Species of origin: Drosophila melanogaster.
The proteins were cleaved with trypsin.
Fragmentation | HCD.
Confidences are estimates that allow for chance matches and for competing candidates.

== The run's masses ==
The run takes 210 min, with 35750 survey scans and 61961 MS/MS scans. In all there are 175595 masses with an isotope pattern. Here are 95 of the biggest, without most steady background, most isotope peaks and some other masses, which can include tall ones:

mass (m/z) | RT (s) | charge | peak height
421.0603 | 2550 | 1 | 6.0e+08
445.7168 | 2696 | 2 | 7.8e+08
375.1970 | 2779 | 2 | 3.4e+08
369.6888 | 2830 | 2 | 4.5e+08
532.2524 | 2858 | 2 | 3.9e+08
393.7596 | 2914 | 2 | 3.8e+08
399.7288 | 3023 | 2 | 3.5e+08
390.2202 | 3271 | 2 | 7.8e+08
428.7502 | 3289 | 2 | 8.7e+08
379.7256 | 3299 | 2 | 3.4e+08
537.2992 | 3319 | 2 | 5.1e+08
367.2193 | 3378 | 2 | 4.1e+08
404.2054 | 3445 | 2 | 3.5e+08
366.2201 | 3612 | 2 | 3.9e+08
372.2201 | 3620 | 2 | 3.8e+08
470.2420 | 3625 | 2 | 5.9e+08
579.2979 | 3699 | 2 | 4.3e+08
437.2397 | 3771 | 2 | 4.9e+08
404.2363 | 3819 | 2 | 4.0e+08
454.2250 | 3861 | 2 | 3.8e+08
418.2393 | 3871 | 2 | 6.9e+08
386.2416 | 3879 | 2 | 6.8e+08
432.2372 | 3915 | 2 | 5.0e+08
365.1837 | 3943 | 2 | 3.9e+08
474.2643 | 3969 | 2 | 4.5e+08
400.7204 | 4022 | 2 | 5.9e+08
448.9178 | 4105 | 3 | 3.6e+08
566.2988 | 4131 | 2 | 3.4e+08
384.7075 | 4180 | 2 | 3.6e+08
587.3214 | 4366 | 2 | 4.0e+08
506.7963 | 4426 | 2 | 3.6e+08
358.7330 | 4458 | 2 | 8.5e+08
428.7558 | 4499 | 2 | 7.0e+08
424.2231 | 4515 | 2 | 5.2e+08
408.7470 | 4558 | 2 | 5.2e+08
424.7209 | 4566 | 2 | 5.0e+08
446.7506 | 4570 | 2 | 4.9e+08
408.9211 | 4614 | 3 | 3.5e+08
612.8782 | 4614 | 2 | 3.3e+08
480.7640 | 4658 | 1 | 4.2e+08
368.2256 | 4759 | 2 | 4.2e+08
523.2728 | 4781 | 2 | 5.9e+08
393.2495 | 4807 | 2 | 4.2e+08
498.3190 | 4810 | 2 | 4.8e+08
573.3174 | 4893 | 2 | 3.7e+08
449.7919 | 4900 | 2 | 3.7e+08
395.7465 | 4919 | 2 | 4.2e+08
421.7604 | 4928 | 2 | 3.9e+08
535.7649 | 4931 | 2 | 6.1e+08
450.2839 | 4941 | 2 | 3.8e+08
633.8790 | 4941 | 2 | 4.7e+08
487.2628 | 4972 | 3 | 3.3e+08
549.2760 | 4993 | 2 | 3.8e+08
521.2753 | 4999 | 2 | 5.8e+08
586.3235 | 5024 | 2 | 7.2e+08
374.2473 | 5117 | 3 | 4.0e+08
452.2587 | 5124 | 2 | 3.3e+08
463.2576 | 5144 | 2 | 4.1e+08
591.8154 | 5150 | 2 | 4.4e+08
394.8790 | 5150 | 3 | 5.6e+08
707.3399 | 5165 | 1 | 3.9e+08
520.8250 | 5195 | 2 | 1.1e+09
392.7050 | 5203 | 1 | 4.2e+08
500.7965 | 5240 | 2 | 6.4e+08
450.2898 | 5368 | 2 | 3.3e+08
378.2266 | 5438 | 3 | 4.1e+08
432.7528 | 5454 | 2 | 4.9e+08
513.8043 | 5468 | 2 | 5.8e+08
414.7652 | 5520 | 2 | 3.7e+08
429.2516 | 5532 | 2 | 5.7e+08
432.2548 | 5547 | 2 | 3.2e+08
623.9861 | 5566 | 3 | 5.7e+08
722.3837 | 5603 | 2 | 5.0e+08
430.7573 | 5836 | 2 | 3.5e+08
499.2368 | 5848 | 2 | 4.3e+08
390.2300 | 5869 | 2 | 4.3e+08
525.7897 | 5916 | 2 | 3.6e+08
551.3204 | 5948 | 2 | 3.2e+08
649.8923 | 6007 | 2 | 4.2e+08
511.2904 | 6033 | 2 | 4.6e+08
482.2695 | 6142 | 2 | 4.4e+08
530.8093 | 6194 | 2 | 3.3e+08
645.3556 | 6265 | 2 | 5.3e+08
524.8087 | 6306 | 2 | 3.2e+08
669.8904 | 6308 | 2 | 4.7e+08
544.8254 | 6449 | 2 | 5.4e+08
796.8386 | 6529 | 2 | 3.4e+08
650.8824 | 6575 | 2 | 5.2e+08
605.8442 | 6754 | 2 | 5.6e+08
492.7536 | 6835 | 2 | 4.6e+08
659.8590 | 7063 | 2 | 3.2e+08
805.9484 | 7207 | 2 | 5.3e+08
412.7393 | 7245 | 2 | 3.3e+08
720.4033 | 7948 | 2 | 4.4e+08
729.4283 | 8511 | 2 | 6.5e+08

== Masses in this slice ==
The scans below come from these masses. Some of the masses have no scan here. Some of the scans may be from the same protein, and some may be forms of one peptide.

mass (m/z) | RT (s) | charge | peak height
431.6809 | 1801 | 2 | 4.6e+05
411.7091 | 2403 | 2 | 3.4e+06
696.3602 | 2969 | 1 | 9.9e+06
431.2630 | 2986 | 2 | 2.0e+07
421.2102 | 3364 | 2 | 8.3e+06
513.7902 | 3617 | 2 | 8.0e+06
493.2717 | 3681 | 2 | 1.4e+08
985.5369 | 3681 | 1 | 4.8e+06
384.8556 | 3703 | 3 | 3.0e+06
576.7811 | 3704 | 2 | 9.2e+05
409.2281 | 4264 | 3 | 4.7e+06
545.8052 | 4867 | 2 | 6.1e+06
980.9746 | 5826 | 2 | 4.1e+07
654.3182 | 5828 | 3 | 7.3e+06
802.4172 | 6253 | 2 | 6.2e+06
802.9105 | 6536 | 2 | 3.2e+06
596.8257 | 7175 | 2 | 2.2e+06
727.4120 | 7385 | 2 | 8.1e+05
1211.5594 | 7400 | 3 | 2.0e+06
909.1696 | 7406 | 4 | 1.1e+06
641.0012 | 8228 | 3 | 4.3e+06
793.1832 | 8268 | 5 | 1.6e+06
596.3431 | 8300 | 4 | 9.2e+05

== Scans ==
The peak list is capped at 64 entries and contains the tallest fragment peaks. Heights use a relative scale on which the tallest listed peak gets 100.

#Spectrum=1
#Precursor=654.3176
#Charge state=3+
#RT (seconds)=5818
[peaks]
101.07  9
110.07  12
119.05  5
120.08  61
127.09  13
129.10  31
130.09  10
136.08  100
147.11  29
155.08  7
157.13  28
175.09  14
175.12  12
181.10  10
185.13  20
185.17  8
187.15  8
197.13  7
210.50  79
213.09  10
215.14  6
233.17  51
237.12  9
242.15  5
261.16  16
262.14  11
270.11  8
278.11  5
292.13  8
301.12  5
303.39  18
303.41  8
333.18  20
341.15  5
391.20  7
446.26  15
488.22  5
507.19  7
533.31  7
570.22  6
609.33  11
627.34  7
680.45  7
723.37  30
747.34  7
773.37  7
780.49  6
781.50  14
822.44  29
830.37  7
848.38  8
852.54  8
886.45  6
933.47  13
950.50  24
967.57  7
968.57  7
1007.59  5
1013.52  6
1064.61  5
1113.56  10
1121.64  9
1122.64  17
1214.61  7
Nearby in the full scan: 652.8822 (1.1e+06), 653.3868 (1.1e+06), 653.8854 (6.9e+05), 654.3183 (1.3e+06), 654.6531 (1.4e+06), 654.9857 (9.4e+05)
Identified fragments:
ion	m/z
imm(Q)	101.07
imm(F)	120.08
y1-H2O+	129.10
y1-NH3+	130.09
imm(Y)	136.08
y1+	147.11
int IA-CO	157.13
int IA	185.13
a2+	233.17
b2+	261.16
y2+	262.14
int NY	278.11
int YQ	292.13
int DGQ	301.12
y3+	333.18
int YQV	391.20
y4+	446.26
y5+	609.33
y6+	723.37
b7+	747.34
y7+	822.44
b8-H2O+	830.37
b8+	848.38
y8-NH3+	933.47
y8+	950.50
y9+	1113.56
y10+	1214.61
ID: FIADDGQTYQVNYIADK
Match confidence: 99%
From: Larval cuticle protein 65Ag1 (Lcp65Ag1, C0HL64)

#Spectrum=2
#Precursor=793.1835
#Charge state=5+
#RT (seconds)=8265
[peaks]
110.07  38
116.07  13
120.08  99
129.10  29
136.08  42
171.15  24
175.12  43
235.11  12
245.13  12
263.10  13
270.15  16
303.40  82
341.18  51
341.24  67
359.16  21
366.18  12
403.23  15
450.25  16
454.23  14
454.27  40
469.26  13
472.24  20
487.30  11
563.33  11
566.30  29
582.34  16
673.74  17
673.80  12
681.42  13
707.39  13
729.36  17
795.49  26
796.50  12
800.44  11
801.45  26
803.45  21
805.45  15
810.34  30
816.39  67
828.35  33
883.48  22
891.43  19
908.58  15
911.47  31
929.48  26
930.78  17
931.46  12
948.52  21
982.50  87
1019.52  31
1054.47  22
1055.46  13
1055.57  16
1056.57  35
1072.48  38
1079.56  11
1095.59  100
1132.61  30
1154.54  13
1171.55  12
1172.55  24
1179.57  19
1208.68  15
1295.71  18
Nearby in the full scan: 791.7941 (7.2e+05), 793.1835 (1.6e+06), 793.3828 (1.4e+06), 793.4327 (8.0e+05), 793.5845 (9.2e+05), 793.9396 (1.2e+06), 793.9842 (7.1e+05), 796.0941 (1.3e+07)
Identified fragments:
ion	m/z
imm(H)	110.07
imm(F)	120.08
imm(Y)	136.08
y1+	175.12
int HLD	366.18
y3+	403.23
y4+	566.30
y5+	729.36
b7-H2O+	810.34
y6+	816.39
b7+	828.35
y7-H2O+	911.47
y7+	929.48
b9-H2O+	1054.47
b9+	1072.48
b10+	1171.55
b10+ isotope	1172.55
y9+	1179.57
ID: EGFEHLDPFVPIHVENYTDKEFHSYISYYLDR with an M+2 precursor
Match confidence: 85%
Other possibilities: EGFEHLDPFVPIHVEN[Deamidated]YTDKEFHSYISYYLDR with an M+1 precursor 5%
From: Small ribosomal subunit protein mS29 (mRpS29, Q9W253)

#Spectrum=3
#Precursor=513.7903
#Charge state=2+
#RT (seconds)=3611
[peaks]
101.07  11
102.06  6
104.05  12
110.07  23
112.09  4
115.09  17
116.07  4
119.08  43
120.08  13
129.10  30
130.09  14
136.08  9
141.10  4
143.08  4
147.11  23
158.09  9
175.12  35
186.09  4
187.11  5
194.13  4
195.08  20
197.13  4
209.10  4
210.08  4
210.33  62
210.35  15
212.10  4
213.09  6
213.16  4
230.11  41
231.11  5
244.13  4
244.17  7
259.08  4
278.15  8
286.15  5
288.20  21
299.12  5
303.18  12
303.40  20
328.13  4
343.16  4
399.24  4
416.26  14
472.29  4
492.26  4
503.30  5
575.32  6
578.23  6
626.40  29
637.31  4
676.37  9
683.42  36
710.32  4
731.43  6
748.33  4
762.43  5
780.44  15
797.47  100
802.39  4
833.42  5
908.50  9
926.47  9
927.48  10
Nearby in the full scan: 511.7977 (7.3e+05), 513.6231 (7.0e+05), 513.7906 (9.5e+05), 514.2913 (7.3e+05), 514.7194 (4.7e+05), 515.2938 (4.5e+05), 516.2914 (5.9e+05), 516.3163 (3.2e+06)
Identified fragments:
ion	m/z
imm(Q)	101.07
imm(R-NH3)	112.09
y1-NH3+	158.09
y1+	175.12
b2-H2O+	212.10
b2-NH3+	213.09
b2+	230.11
y2-NH3+	286.15
y2+	303.18
y7++	399.24
y3+	416.26
y5+	626.40
y6+	683.42
y7-NH3+	780.44
y7+	797.47
y8-NH3+	908.50
ID: TQNGPLLQR
Match confidence: 99%
From: Small ribosomal subunit protein mS29 (mRpS29, Q9W253)

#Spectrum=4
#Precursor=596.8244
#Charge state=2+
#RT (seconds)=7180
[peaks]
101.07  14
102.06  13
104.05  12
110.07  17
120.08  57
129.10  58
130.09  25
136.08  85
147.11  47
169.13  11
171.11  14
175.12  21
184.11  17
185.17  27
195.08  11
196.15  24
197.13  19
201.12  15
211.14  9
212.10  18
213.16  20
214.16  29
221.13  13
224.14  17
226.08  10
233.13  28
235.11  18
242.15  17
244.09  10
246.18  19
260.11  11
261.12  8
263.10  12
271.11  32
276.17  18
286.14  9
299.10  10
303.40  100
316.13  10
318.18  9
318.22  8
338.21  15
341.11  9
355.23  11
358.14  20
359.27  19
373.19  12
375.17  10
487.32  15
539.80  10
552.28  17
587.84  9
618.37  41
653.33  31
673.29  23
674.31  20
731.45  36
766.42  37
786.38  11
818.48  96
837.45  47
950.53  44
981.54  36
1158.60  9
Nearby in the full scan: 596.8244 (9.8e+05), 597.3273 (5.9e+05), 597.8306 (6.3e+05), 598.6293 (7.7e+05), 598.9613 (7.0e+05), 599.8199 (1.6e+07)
Identified fragments:
ion	m/z
imm(Q)	101.07
imm(M)	104.05
y1-H2O+	129.10
y1-NH3+	130.09
imm(Y)	136.08
y1+	147.11
a2+	184.11
b2-NH3+	195.08
b2+	212.10
y2+	246.18
b3-NH3+	358.14
y3+	359.27
int LMQ	373.19
b3+	375.17
y4+	487.32
y9++	539.80
y5+	618.37
y6+	731.45
y7+	818.48
y8+	981.54
ID: NPYSLMQLVK
Match confidence: 99%
From: Small ribosomal subunit protein mS29 (mRpS29, Q9W253)

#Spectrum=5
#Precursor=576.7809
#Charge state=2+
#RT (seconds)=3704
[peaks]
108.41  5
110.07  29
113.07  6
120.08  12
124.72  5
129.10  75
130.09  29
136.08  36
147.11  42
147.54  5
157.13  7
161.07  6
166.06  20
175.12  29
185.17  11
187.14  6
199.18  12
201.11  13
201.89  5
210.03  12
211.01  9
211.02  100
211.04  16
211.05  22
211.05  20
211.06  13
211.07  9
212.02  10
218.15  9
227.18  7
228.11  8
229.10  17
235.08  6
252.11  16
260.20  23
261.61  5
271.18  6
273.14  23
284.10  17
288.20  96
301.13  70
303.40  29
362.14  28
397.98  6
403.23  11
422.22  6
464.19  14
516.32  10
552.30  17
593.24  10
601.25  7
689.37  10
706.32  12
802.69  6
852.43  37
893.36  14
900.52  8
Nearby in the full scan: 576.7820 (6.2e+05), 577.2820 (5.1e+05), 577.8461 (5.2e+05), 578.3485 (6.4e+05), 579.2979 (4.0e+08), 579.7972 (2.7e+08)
Identified fragments:
ion	m/z
imm(H)	110.07
y1-H2O+	129.10
y1-NH3+	130.09
imm(Y)	136.08
y1+	147.11
y2+	260.20
a2+	273.14
b2+	301.13
b3+	464.19
y4+	552.30
int YHYE	593.24
b4+	601.25
y5+	689.37
y6+	852.43
b6+	893.36
ID: YHYHYELK
Match confidence: 99%
From: MIP29918p (Cpr49Af-RA, F2FBB0)

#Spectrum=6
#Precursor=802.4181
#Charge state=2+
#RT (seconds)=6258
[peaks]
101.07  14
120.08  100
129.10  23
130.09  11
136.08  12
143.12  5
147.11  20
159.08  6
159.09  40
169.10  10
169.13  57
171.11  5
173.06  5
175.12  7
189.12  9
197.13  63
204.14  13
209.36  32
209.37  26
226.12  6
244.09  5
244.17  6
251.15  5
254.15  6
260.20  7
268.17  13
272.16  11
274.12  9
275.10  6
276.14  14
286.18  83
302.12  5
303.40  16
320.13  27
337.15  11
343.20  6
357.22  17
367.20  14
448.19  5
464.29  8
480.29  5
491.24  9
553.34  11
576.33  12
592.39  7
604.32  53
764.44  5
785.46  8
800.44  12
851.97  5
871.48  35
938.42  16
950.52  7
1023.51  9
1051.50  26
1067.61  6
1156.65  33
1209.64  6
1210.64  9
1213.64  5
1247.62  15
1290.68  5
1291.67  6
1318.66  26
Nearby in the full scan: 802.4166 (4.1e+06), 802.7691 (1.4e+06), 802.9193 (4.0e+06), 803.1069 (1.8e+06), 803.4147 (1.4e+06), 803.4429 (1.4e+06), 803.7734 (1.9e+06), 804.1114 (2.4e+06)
Identified fragments:
ion	m/z
imm(Q)	101.07
imm(F)	120.08
y2-H2O+	171.11
y2+	189.12
y3-H2O+	268.17
y3+	286.18
b3-NH3+	302.12
y4+	357.22
int PVAPV	464.29
y6+	553.34
b9+	938.42
a10+	1023.51
b10+	1051.50
b12+	1247.62
b13+	1318.66
ID: NGFQPEGAHLPVAPVA
Match confidence: 90%
From: Larval cuticle protein 65Ag1 (Lcp65Ag1, C0HL64) (or a close relative)

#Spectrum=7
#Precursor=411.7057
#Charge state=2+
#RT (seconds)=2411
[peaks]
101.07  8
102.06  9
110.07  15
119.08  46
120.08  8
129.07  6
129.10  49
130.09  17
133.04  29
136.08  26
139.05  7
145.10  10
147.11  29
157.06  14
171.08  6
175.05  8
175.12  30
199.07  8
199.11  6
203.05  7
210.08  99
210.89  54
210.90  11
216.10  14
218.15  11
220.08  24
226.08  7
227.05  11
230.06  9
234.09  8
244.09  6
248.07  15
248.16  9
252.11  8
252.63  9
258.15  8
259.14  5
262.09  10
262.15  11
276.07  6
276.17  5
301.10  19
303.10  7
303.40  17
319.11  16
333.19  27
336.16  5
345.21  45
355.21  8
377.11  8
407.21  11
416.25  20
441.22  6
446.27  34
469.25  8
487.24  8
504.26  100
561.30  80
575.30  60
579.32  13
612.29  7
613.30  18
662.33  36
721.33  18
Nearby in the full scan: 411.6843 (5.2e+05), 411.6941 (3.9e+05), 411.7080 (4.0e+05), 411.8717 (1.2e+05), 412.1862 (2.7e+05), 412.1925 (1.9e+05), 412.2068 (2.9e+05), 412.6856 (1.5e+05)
Identified fragments:
ion	m/z
imm(E)	102.06
y1-H2O+	129.10
y1-NH3+	130.09
imm(Y)	136.08
y1+	147.11
a2+	216.10
b2-H2O+	226.08
b2+	244.09
y2+	248.16
y3+	345.21
y4+	416.25
y5-H2O+	561.30
y5+	579.32
ID: NEYAPTK
Match confidence: 99%
From: GEO09367p1 (141315_at, Q95RA0)
Likely also present: C[Carbamidomethyl]SAPMTR (2+, m/z 411.68): y1+ 175.12, b2+ 248.07, y2+ 276.17, b3+ 319.11, y3+ 407.21, y4+ 504.26, y5+ 575.30, y6+ 662.33

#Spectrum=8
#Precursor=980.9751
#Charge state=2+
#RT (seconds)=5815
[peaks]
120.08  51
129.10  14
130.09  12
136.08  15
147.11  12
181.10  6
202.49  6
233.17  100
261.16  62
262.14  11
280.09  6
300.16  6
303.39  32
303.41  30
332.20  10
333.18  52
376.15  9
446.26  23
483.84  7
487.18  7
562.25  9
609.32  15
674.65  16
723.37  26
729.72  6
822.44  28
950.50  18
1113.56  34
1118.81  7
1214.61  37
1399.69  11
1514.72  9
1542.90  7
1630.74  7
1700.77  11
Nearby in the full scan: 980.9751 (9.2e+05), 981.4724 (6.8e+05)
Same neutral mass as scan 1, at another charge and at about the same time. Shared peaks include that scan's y3+, y4+, y5+, y6+, y7+, y8+, y9+ and y10+.
Identified fragments:
ion	m/z
imm(F)	120.08
y1-H2O+	129.10
y1-NH3+	130.09
imm(Y)	136.08
y1+	147.11
a2+	233.17
b2+	261.16
y2+	262.14
int IAD	300.16
b3+	332.20
y3+	333.18
y4+	446.26
b5+	562.25
y5+	609.32
y6+	723.37
y7+	822.44
y8+	950.50
y9+	1113.56
y10+	1214.61
y12+	1399.69
y13+	1514.72
y15+	1700.77
ID: FIADDGQTYQVNYIADK
Match confidence: 99%
From: Larval cuticle protein 65Ag1 (Lcp65Ag1, C0HL64)

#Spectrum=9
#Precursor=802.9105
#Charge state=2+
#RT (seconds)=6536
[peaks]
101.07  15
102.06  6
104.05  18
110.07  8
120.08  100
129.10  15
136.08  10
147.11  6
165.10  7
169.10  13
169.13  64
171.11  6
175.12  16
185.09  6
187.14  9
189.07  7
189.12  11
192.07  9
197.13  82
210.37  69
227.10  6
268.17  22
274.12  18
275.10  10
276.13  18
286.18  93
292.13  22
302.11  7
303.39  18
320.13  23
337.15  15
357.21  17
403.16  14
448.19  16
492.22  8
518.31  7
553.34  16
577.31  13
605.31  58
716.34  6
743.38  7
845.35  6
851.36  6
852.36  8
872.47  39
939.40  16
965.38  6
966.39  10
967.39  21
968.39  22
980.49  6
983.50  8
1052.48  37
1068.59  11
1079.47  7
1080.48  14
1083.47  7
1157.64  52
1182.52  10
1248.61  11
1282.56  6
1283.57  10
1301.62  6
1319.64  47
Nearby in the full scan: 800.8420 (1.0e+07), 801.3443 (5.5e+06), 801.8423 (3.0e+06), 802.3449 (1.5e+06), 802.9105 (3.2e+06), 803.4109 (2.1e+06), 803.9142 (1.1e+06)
Relative to scan 6, this peptide measures about 0.98 Da heavier. Shared peaks include scan 6's y2+, y3+, y4+ and y6+. Shifted by that mass: scan 6's b9+ to 939.40, b10+ to 1052.48, b12+ to 1248.61, b13+ to 1319.64.
Identified fragments:
ion	m/z
imm(Q)	101.07
imm(E)	102.06
imm(H)	110.07
imm(F)	120.08
y2-H2O+	171.11
y2+	189.12
y3-H2O+	268.17
y3+	286.18
a3+	292.13
b3-H2O+	302.11
b3+	320.13
y4+	357.21
b4+	448.19
int PEGAH	492.22
y6+	553.34
int PEGAHL	605.31
b9+	939.40
b10+	1052.48
y12+	1157.64
b12+	1248.61
b13-H2O+	1301.62
b13+	1319.64
ID: N[Deamidated]GFQPEGAHLPVAPVA
Match confidence: 90%
From: Larval cuticle protein 65Ag1 (Lcp65Ag1, C0HL64) (or a close relative)

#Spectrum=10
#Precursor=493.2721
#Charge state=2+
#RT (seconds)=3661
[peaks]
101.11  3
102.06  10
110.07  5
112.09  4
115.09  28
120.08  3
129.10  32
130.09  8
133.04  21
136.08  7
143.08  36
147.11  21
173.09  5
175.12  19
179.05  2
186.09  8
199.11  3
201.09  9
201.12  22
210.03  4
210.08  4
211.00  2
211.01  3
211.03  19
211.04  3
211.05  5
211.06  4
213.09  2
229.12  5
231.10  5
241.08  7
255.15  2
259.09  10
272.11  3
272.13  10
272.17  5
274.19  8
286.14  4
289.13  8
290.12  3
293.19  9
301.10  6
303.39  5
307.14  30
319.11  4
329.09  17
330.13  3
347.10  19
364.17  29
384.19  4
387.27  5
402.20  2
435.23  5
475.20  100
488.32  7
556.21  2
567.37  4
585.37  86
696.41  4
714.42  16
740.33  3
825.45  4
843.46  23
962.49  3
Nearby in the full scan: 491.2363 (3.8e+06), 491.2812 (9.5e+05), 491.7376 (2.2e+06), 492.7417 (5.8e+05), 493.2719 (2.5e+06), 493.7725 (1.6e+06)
Identified fragments:
ion	m/z
imm(E)	102.06
imm(R-NH3)	112.09
a2+	115.09
b2+	143.08
y1+	175.12
b3+	272.13
y2+	274.19
y5++	293.19
int AEE	330.13
y3+	387.27
y4+	488.32
y5-H2O+	567.37
y5+	585.37
y6-H2O+	696.41
y6+	714.42
y7-H2O+	825.45
y7+	843.46
ID: AAEEPTIVR
Match confidence: 99%
From: Larval cuticle protein 65Ag1 (Lcp65Ag1, C0HL64)

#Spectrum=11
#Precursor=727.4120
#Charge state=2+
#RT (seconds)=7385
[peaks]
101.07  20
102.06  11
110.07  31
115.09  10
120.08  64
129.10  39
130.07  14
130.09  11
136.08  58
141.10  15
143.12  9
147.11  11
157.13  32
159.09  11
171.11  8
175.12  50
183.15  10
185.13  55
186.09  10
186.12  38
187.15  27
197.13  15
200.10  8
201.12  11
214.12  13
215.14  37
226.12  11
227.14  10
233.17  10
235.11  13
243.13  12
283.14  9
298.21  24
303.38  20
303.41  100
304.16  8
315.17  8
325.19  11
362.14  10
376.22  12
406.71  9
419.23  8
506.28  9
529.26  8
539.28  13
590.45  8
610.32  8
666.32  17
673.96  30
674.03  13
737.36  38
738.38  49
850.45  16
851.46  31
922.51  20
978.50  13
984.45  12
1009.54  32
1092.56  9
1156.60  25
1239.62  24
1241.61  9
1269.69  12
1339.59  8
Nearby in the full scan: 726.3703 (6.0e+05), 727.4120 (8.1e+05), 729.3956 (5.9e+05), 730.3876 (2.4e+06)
Identified fragments:
ion	m/z
imm(F)	120.08
y1-H2O+	129.10
y1-NH3+	130.09
imm(Y)	136.08
y1+	147.11
a2+	157.13
b2+	185.13
int GAA	200.10
y2-NH3+	201.12
b3+	298.21
y4+	376.22
int IFSA	419.23
y5+	539.28
y6+	610.32
y8+	738.38
y9+	851.46
y10+	922.51
y11+	1009.54
y12+	1156.60
y13+	1269.69
ID: AIIFSALGAAYGTAK
Match confidence: 99%
From: V-type proton ATPase 16 kDa proteolipid subunit c (Vha16-1, P23380)

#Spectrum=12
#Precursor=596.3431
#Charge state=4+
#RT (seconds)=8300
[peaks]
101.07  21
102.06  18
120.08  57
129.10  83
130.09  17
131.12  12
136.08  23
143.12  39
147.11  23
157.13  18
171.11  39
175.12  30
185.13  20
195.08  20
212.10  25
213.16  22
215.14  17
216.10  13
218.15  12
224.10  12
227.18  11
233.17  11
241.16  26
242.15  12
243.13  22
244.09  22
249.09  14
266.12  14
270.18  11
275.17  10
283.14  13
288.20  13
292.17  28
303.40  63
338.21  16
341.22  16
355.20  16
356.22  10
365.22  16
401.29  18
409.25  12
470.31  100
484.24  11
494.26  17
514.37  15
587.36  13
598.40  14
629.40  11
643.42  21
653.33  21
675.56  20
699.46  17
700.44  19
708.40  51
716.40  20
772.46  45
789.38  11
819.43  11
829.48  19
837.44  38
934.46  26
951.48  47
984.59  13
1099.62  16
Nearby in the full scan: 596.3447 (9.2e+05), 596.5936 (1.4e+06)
Identified fragments:
ion	m/z
imm(Q)	101.07
imm(E)	102.06
imm(Y)	136.08
y1+	175.12
b2-NH3+	195.08
b2+	212.10
b3-NH3+	266.12
b3+	283.14
int LEL-H2O	338.21
int LEL	356.22
y4+	470.31
y5+	598.40
y6+	699.46
y9+	984.59
y10+	1099.62
ID: NPALELLQYIKDGDLTKPVVR
Match confidence: 90%
From: Small ribosomal subunit protein mS29 (mRpS29, Q9W253)

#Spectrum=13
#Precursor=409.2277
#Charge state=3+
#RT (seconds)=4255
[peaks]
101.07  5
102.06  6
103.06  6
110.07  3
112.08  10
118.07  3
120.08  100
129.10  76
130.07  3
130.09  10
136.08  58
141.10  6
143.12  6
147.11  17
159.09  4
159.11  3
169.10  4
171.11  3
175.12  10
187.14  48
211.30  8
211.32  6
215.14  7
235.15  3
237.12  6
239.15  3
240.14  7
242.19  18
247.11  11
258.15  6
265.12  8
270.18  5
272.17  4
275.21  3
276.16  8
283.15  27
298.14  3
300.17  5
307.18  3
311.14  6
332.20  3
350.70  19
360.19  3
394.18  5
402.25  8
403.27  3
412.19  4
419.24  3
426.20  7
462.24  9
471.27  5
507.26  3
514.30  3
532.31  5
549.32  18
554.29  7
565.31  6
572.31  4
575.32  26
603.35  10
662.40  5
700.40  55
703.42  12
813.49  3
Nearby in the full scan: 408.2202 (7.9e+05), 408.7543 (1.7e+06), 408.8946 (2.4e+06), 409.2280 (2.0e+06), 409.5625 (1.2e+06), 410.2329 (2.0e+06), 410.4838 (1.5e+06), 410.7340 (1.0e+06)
Identified fragments:
ion	m/z
imm(Q)	101.07
imm(E)	102.06
imm(F)	120.08
y1-H2O+	129.10
y1-NH3+	130.09
imm(Y)	136.08
int PA-CO	141.10
y1+	147.11
int PA	169.10
int TI-CO	187.14
int TI	215.14
int YT-CO	237.12
int YT-H2O	247.11
y4-NH3++	258.15
int YT	265.12
y2+	275.21
a2+	283.15
int PAE	298.14
b2+	311.14
y6++	350.70
b3-H2O+	394.18
y3+	403.27
b3+	412.19
int PAEQ	426.20
b4-H2O+	507.26
y4-H2O+	514.30
y4+	532.31
int PAEQK	554.29
y5+	603.35
y6+	700.40
y7+	813.49
ID: FYTIPAEQKK with an M+1 precursor
Match confidence: 99%
From: Small ribosomal subunit protein mS29 (mRpS29, Q9W253)

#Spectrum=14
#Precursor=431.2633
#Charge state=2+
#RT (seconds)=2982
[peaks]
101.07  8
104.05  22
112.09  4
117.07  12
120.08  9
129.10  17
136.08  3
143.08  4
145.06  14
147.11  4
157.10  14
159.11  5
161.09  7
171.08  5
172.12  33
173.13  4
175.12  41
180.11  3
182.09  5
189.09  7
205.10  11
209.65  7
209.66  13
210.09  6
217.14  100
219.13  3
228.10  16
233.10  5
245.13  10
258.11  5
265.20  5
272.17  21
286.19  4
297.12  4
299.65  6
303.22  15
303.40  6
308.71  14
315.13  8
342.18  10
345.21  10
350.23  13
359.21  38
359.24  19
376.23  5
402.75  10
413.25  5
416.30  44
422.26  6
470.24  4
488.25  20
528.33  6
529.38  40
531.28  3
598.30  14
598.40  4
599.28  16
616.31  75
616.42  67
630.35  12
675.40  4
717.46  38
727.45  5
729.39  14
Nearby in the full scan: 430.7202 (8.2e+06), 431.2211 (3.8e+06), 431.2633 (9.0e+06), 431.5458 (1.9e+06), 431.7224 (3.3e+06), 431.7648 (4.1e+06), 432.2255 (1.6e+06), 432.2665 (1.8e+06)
Identified fragments:
ion	m/z
imm(R-NH3)	112.09
a2+	117.07
b2+	145.06
y1+	175.12
b3-H2O+	228.10
y4++	265.20
y2-NH3+	286.19
y2+	303.22
y5++	308.71
b4-H2O+	315.13
y6-H2O++	350.23
y6++	359.24
y7++	402.75
y3+	416.30
p-H2O++	422.26
y4+	529.38
y5-H2O+	598.40
y5+	616.42
y6+	717.46
ID: GSTSLLKR
Match confidence: 99%
From: NADH dehydrogenase [ubiquinone] 1 alpha subcomplex subunit 3 (NdufA3, Q9W380)
Likely also present: MIQEPSR (2+, m/z 430.72): b2+ 245.13, y3+ 359.21, y4+ 488.25, y5+ 616.31, y6+ 729.39

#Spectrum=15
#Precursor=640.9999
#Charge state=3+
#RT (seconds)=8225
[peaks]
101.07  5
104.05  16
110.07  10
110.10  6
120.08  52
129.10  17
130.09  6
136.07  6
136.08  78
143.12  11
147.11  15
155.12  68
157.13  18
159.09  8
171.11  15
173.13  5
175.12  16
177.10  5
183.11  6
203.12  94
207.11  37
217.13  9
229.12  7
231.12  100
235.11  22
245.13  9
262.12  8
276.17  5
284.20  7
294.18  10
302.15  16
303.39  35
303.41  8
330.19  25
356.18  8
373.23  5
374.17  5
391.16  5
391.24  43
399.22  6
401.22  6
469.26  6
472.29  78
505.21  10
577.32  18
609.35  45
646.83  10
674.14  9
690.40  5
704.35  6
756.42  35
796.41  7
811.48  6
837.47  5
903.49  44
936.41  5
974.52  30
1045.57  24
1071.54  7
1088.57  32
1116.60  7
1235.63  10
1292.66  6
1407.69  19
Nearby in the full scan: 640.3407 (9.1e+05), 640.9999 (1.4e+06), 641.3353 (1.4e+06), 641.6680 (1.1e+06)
Identified fragments:
ion	m/z
imm(M)	104.05
imm(H)	110.07
imm(F)	120.08
int VA-CO	143.12
int VA	171.11
y1+	175.12
a2+	203.12
int ID	229.12
b2+	231.12
int FN	262.12
y2+	276.17
int VAI	284.20
int MVA	302.15
b3+	330.19
a4+	373.23
int VAID	399.22
b4+	401.22
y4+	472.29
y5+	609.35
y11++	646.83
y12++	704.35
y6+	756.42
y14++	796.41
y7+	903.49
y8+	974.52
y9-NH3+	1071.54
y9+	1088.57
y10+	1235.63
y11+	1292.66
y12+	1407.69
ID: VMVAIDGFNAFFHPVTR
Match confidence: 99%
From: Small ribosomal subunit protein mS29 (mRpS29, Q9W253)

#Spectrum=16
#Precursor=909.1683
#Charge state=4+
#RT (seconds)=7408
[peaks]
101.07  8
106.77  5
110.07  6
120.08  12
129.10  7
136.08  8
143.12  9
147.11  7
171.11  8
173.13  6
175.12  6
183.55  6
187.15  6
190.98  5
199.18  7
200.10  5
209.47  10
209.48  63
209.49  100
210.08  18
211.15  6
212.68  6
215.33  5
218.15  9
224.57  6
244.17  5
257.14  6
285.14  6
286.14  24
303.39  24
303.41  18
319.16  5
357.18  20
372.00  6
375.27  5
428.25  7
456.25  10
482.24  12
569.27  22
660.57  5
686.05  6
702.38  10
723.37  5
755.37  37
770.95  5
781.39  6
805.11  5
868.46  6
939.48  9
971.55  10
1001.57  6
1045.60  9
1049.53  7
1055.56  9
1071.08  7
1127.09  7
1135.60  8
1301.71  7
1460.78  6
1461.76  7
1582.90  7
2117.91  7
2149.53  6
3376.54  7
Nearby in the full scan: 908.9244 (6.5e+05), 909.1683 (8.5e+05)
Identified fragments:
ion	m/z
imm(Q)	101.07
imm(Y)	136.08
y1+	175.12
y5++	285.14
y4+	482.24
y5+	569.27
y7+	755.37
y8+	868.46
ID: YDWETSDGQAAQAVGQLN[Deamidated]DIGTENEAISVSGSYR with an M+1 precursor
Match confidence: 15%
Other possibilities: YDWETSDGQAAQAVGQLNDIGTEN[Deamidated]EAISVSGSYR with an M+1 precursor 15%; YDWETSDGQAAQAVGQLNDIGTENEAISVSGSYR with an M+2 precursor 10%; YDWETSDGQAAQ[Deamidated]AVGQLNDIGTENEAISVSGSYR with an M+1 precursor 5%
From: Larval cuticle protein 65Ag1 (Lcp65Ag1, C0HL64), if the peptide is right

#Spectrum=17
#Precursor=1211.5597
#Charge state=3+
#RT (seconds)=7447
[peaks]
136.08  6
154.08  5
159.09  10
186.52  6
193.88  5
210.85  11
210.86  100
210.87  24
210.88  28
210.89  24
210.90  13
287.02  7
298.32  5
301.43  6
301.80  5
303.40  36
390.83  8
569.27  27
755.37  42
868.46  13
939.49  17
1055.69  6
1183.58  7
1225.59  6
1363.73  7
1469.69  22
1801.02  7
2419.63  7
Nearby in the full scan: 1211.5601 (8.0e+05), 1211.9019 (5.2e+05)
Identified fragments:
ion	m/z
imm(Y)	136.08
imm(W)	159.09
y5+	569.27
y7+	755.37
y8+	868.46
y9+	939.49
y14+	1469.69
ID: YDWETSDGQAAQAVGQLNDIGTENEAISVSGSYR with an M+1 precursor
Match confidence: 55%
From: Larval cuticle protein 65Ag1 (Lcp65Ag1, C0HL64), if the peptide is right

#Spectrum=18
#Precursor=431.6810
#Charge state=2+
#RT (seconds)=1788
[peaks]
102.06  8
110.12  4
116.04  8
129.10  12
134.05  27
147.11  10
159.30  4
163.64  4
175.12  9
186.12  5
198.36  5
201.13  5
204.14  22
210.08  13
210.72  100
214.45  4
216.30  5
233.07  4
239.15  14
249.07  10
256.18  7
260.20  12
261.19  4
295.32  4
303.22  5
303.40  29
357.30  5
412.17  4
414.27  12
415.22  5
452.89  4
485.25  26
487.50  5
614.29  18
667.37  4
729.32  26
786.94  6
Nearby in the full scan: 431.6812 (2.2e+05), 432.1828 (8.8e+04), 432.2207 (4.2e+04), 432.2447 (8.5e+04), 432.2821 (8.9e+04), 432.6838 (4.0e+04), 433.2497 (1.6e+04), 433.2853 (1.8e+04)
Identified fragments:
ion	m/z
imm(E)	102.06
y1-H2O+	116.04
y1+	134.05
b2-NH3+	239.15
y2+	249.07
b2+	256.18
b4+	485.25
b5+	614.29
b6+	729.32
ID: VRNDEDD
Match confidence: 95%
From: NADH dehydrogenase [ubiquinone] 1 alpha subcomplex subunit 3 (NdufA3, Q9W380)

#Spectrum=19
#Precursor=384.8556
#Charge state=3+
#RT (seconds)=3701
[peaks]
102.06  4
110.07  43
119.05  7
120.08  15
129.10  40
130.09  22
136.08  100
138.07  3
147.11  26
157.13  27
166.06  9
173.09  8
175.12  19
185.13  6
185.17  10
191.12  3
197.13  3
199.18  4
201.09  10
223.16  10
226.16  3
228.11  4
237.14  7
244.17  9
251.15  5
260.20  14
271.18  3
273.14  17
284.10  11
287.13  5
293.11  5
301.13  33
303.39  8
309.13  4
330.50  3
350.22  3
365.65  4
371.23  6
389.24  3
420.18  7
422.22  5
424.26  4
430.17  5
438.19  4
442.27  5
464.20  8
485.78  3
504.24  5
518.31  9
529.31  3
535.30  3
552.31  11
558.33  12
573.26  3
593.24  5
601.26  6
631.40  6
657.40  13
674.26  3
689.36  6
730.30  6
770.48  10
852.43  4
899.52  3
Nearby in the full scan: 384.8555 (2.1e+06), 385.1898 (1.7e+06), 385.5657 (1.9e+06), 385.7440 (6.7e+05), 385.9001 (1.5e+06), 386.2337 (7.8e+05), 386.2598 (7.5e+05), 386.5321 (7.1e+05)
Same neutral mass as scan 5, at another charge and at about the same time. Recurring here: that scan's b2+, b3+, b4+, y1+, y2+, y4+, y5+ and y6+.
Identified fragments:
ion	m/z
imm(E)	102.06
imm(H)	110.07
y1-H2O+	129.10
y1-NH3+	130.09
imm(Y)	136.08
y1+	147.11
y2+	260.20
a2+	273.14
int YE	293.11
b2+	301.13
y7+++	330.50
y3-H2O+	371.23
y3+	389.24
int HYE	430.17
int HYH	438.19
b3+	464.20
y4+	552.31
a4+	573.26
int YHYE	593.24
b4+	601.26
y5+	689.36
y6+	852.43
ID: YHYHYELK
Match confidence: 99%
From: MIP29918p (Cpr49Af-RA, F2FBB0)
Likely also present: NHGIILGDANK (3+, m/z 384.55): b3+ 309.13, b4+ 422.22, y5+ 504.24, b5+ 535.30

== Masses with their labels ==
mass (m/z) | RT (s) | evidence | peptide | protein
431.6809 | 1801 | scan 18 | VRNDEDD | NdufA3
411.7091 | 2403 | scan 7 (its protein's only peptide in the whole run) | NEYAPTK | GEO09367p1 (Q95RA0) (rests on one peptide)
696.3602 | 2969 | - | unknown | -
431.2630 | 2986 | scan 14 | GSTSLLKR | NdufA3
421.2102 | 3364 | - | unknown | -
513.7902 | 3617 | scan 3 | TQNGPLLQR | mRpS29
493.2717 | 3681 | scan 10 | AAEEPTIVR | Lcp65Ag1
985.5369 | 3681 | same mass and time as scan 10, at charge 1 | AAEEPTIVR | Lcp65Ag1
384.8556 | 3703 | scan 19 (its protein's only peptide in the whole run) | YHYHYELK | Cpr49Af-RA (rests on one peptide)
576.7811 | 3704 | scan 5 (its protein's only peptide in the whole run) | YHYHYELK | Cpr49Af-RA (rests on one peptide)
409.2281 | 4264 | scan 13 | FYTIPAEQKK with an M+1 precursor | mRpS29
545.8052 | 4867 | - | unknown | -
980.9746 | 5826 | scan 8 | FIADDGQTYQVNYIADK | Lcp65Ag1
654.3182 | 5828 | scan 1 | FIADDGQTYQVNYIADK | Lcp65Ag1
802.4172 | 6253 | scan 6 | NGFQPEGAHLPVAPVA | Lcp65Ag1 (or a close relative)
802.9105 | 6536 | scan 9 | N[Deamidated]GFQPEGAHLPVAPVA | Lcp65Ag1 (or a close relative)
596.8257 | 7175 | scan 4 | NPYSLMQLVK | mRpS29
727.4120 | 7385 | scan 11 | AIIFSALGAAYGTAK | Vha16-1
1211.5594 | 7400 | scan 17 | YDWETSDGQAAQAVGQLNDIGTENEAISVSGSYR with an M+1 precursor (uncertain) | Lcp65Ag1, if the peptide is right
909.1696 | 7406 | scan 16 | YDWETSDGQAAQAVGQLN[Deamidated]DIGTENEAISVSGSYR with an M+1 precursor (only a guess) | Lcp65Ag1, if the peptide is right
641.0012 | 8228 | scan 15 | VMVAIDGFNAFFHPVTR | mRpS29
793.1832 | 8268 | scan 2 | EGFEHLDPFVPIHVENYTDKEFHSYISYYLDR with an M+2 precursor | mRpS29
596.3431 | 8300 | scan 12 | NPALELLQYIKDGDLTKPVVR | mRpS29

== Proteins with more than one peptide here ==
- Scans 1, 6, 8, 9 and 10: 3 peptides of Larval cuticle protein 65Ag1 (Lcp65Ag1, C0HL64). These scans cover residues 19-27 and 73-105 of its 105 residues. 1 of the peptides could also come from a close relative. Scans 16 and 17 may belong here too.
- Scans 2, 3, 4, 12, 13 and 15: 6 peptides of Small ribosomal subunit protein mS29 (mRpS29, Q9W253). These scans cover residues 60-69, 97-117, 187-195, 254-270, 329-360 and 381-390 of its 392 residues.
- Scans 14 and 18: 2 peptides of NADH dehydrogenase [ubiquinone] 1 alpha subcomplex subunit 3 (NdufA3, Q9W380). These scans cover residues 8-15 and 71-77 of its 77 residues.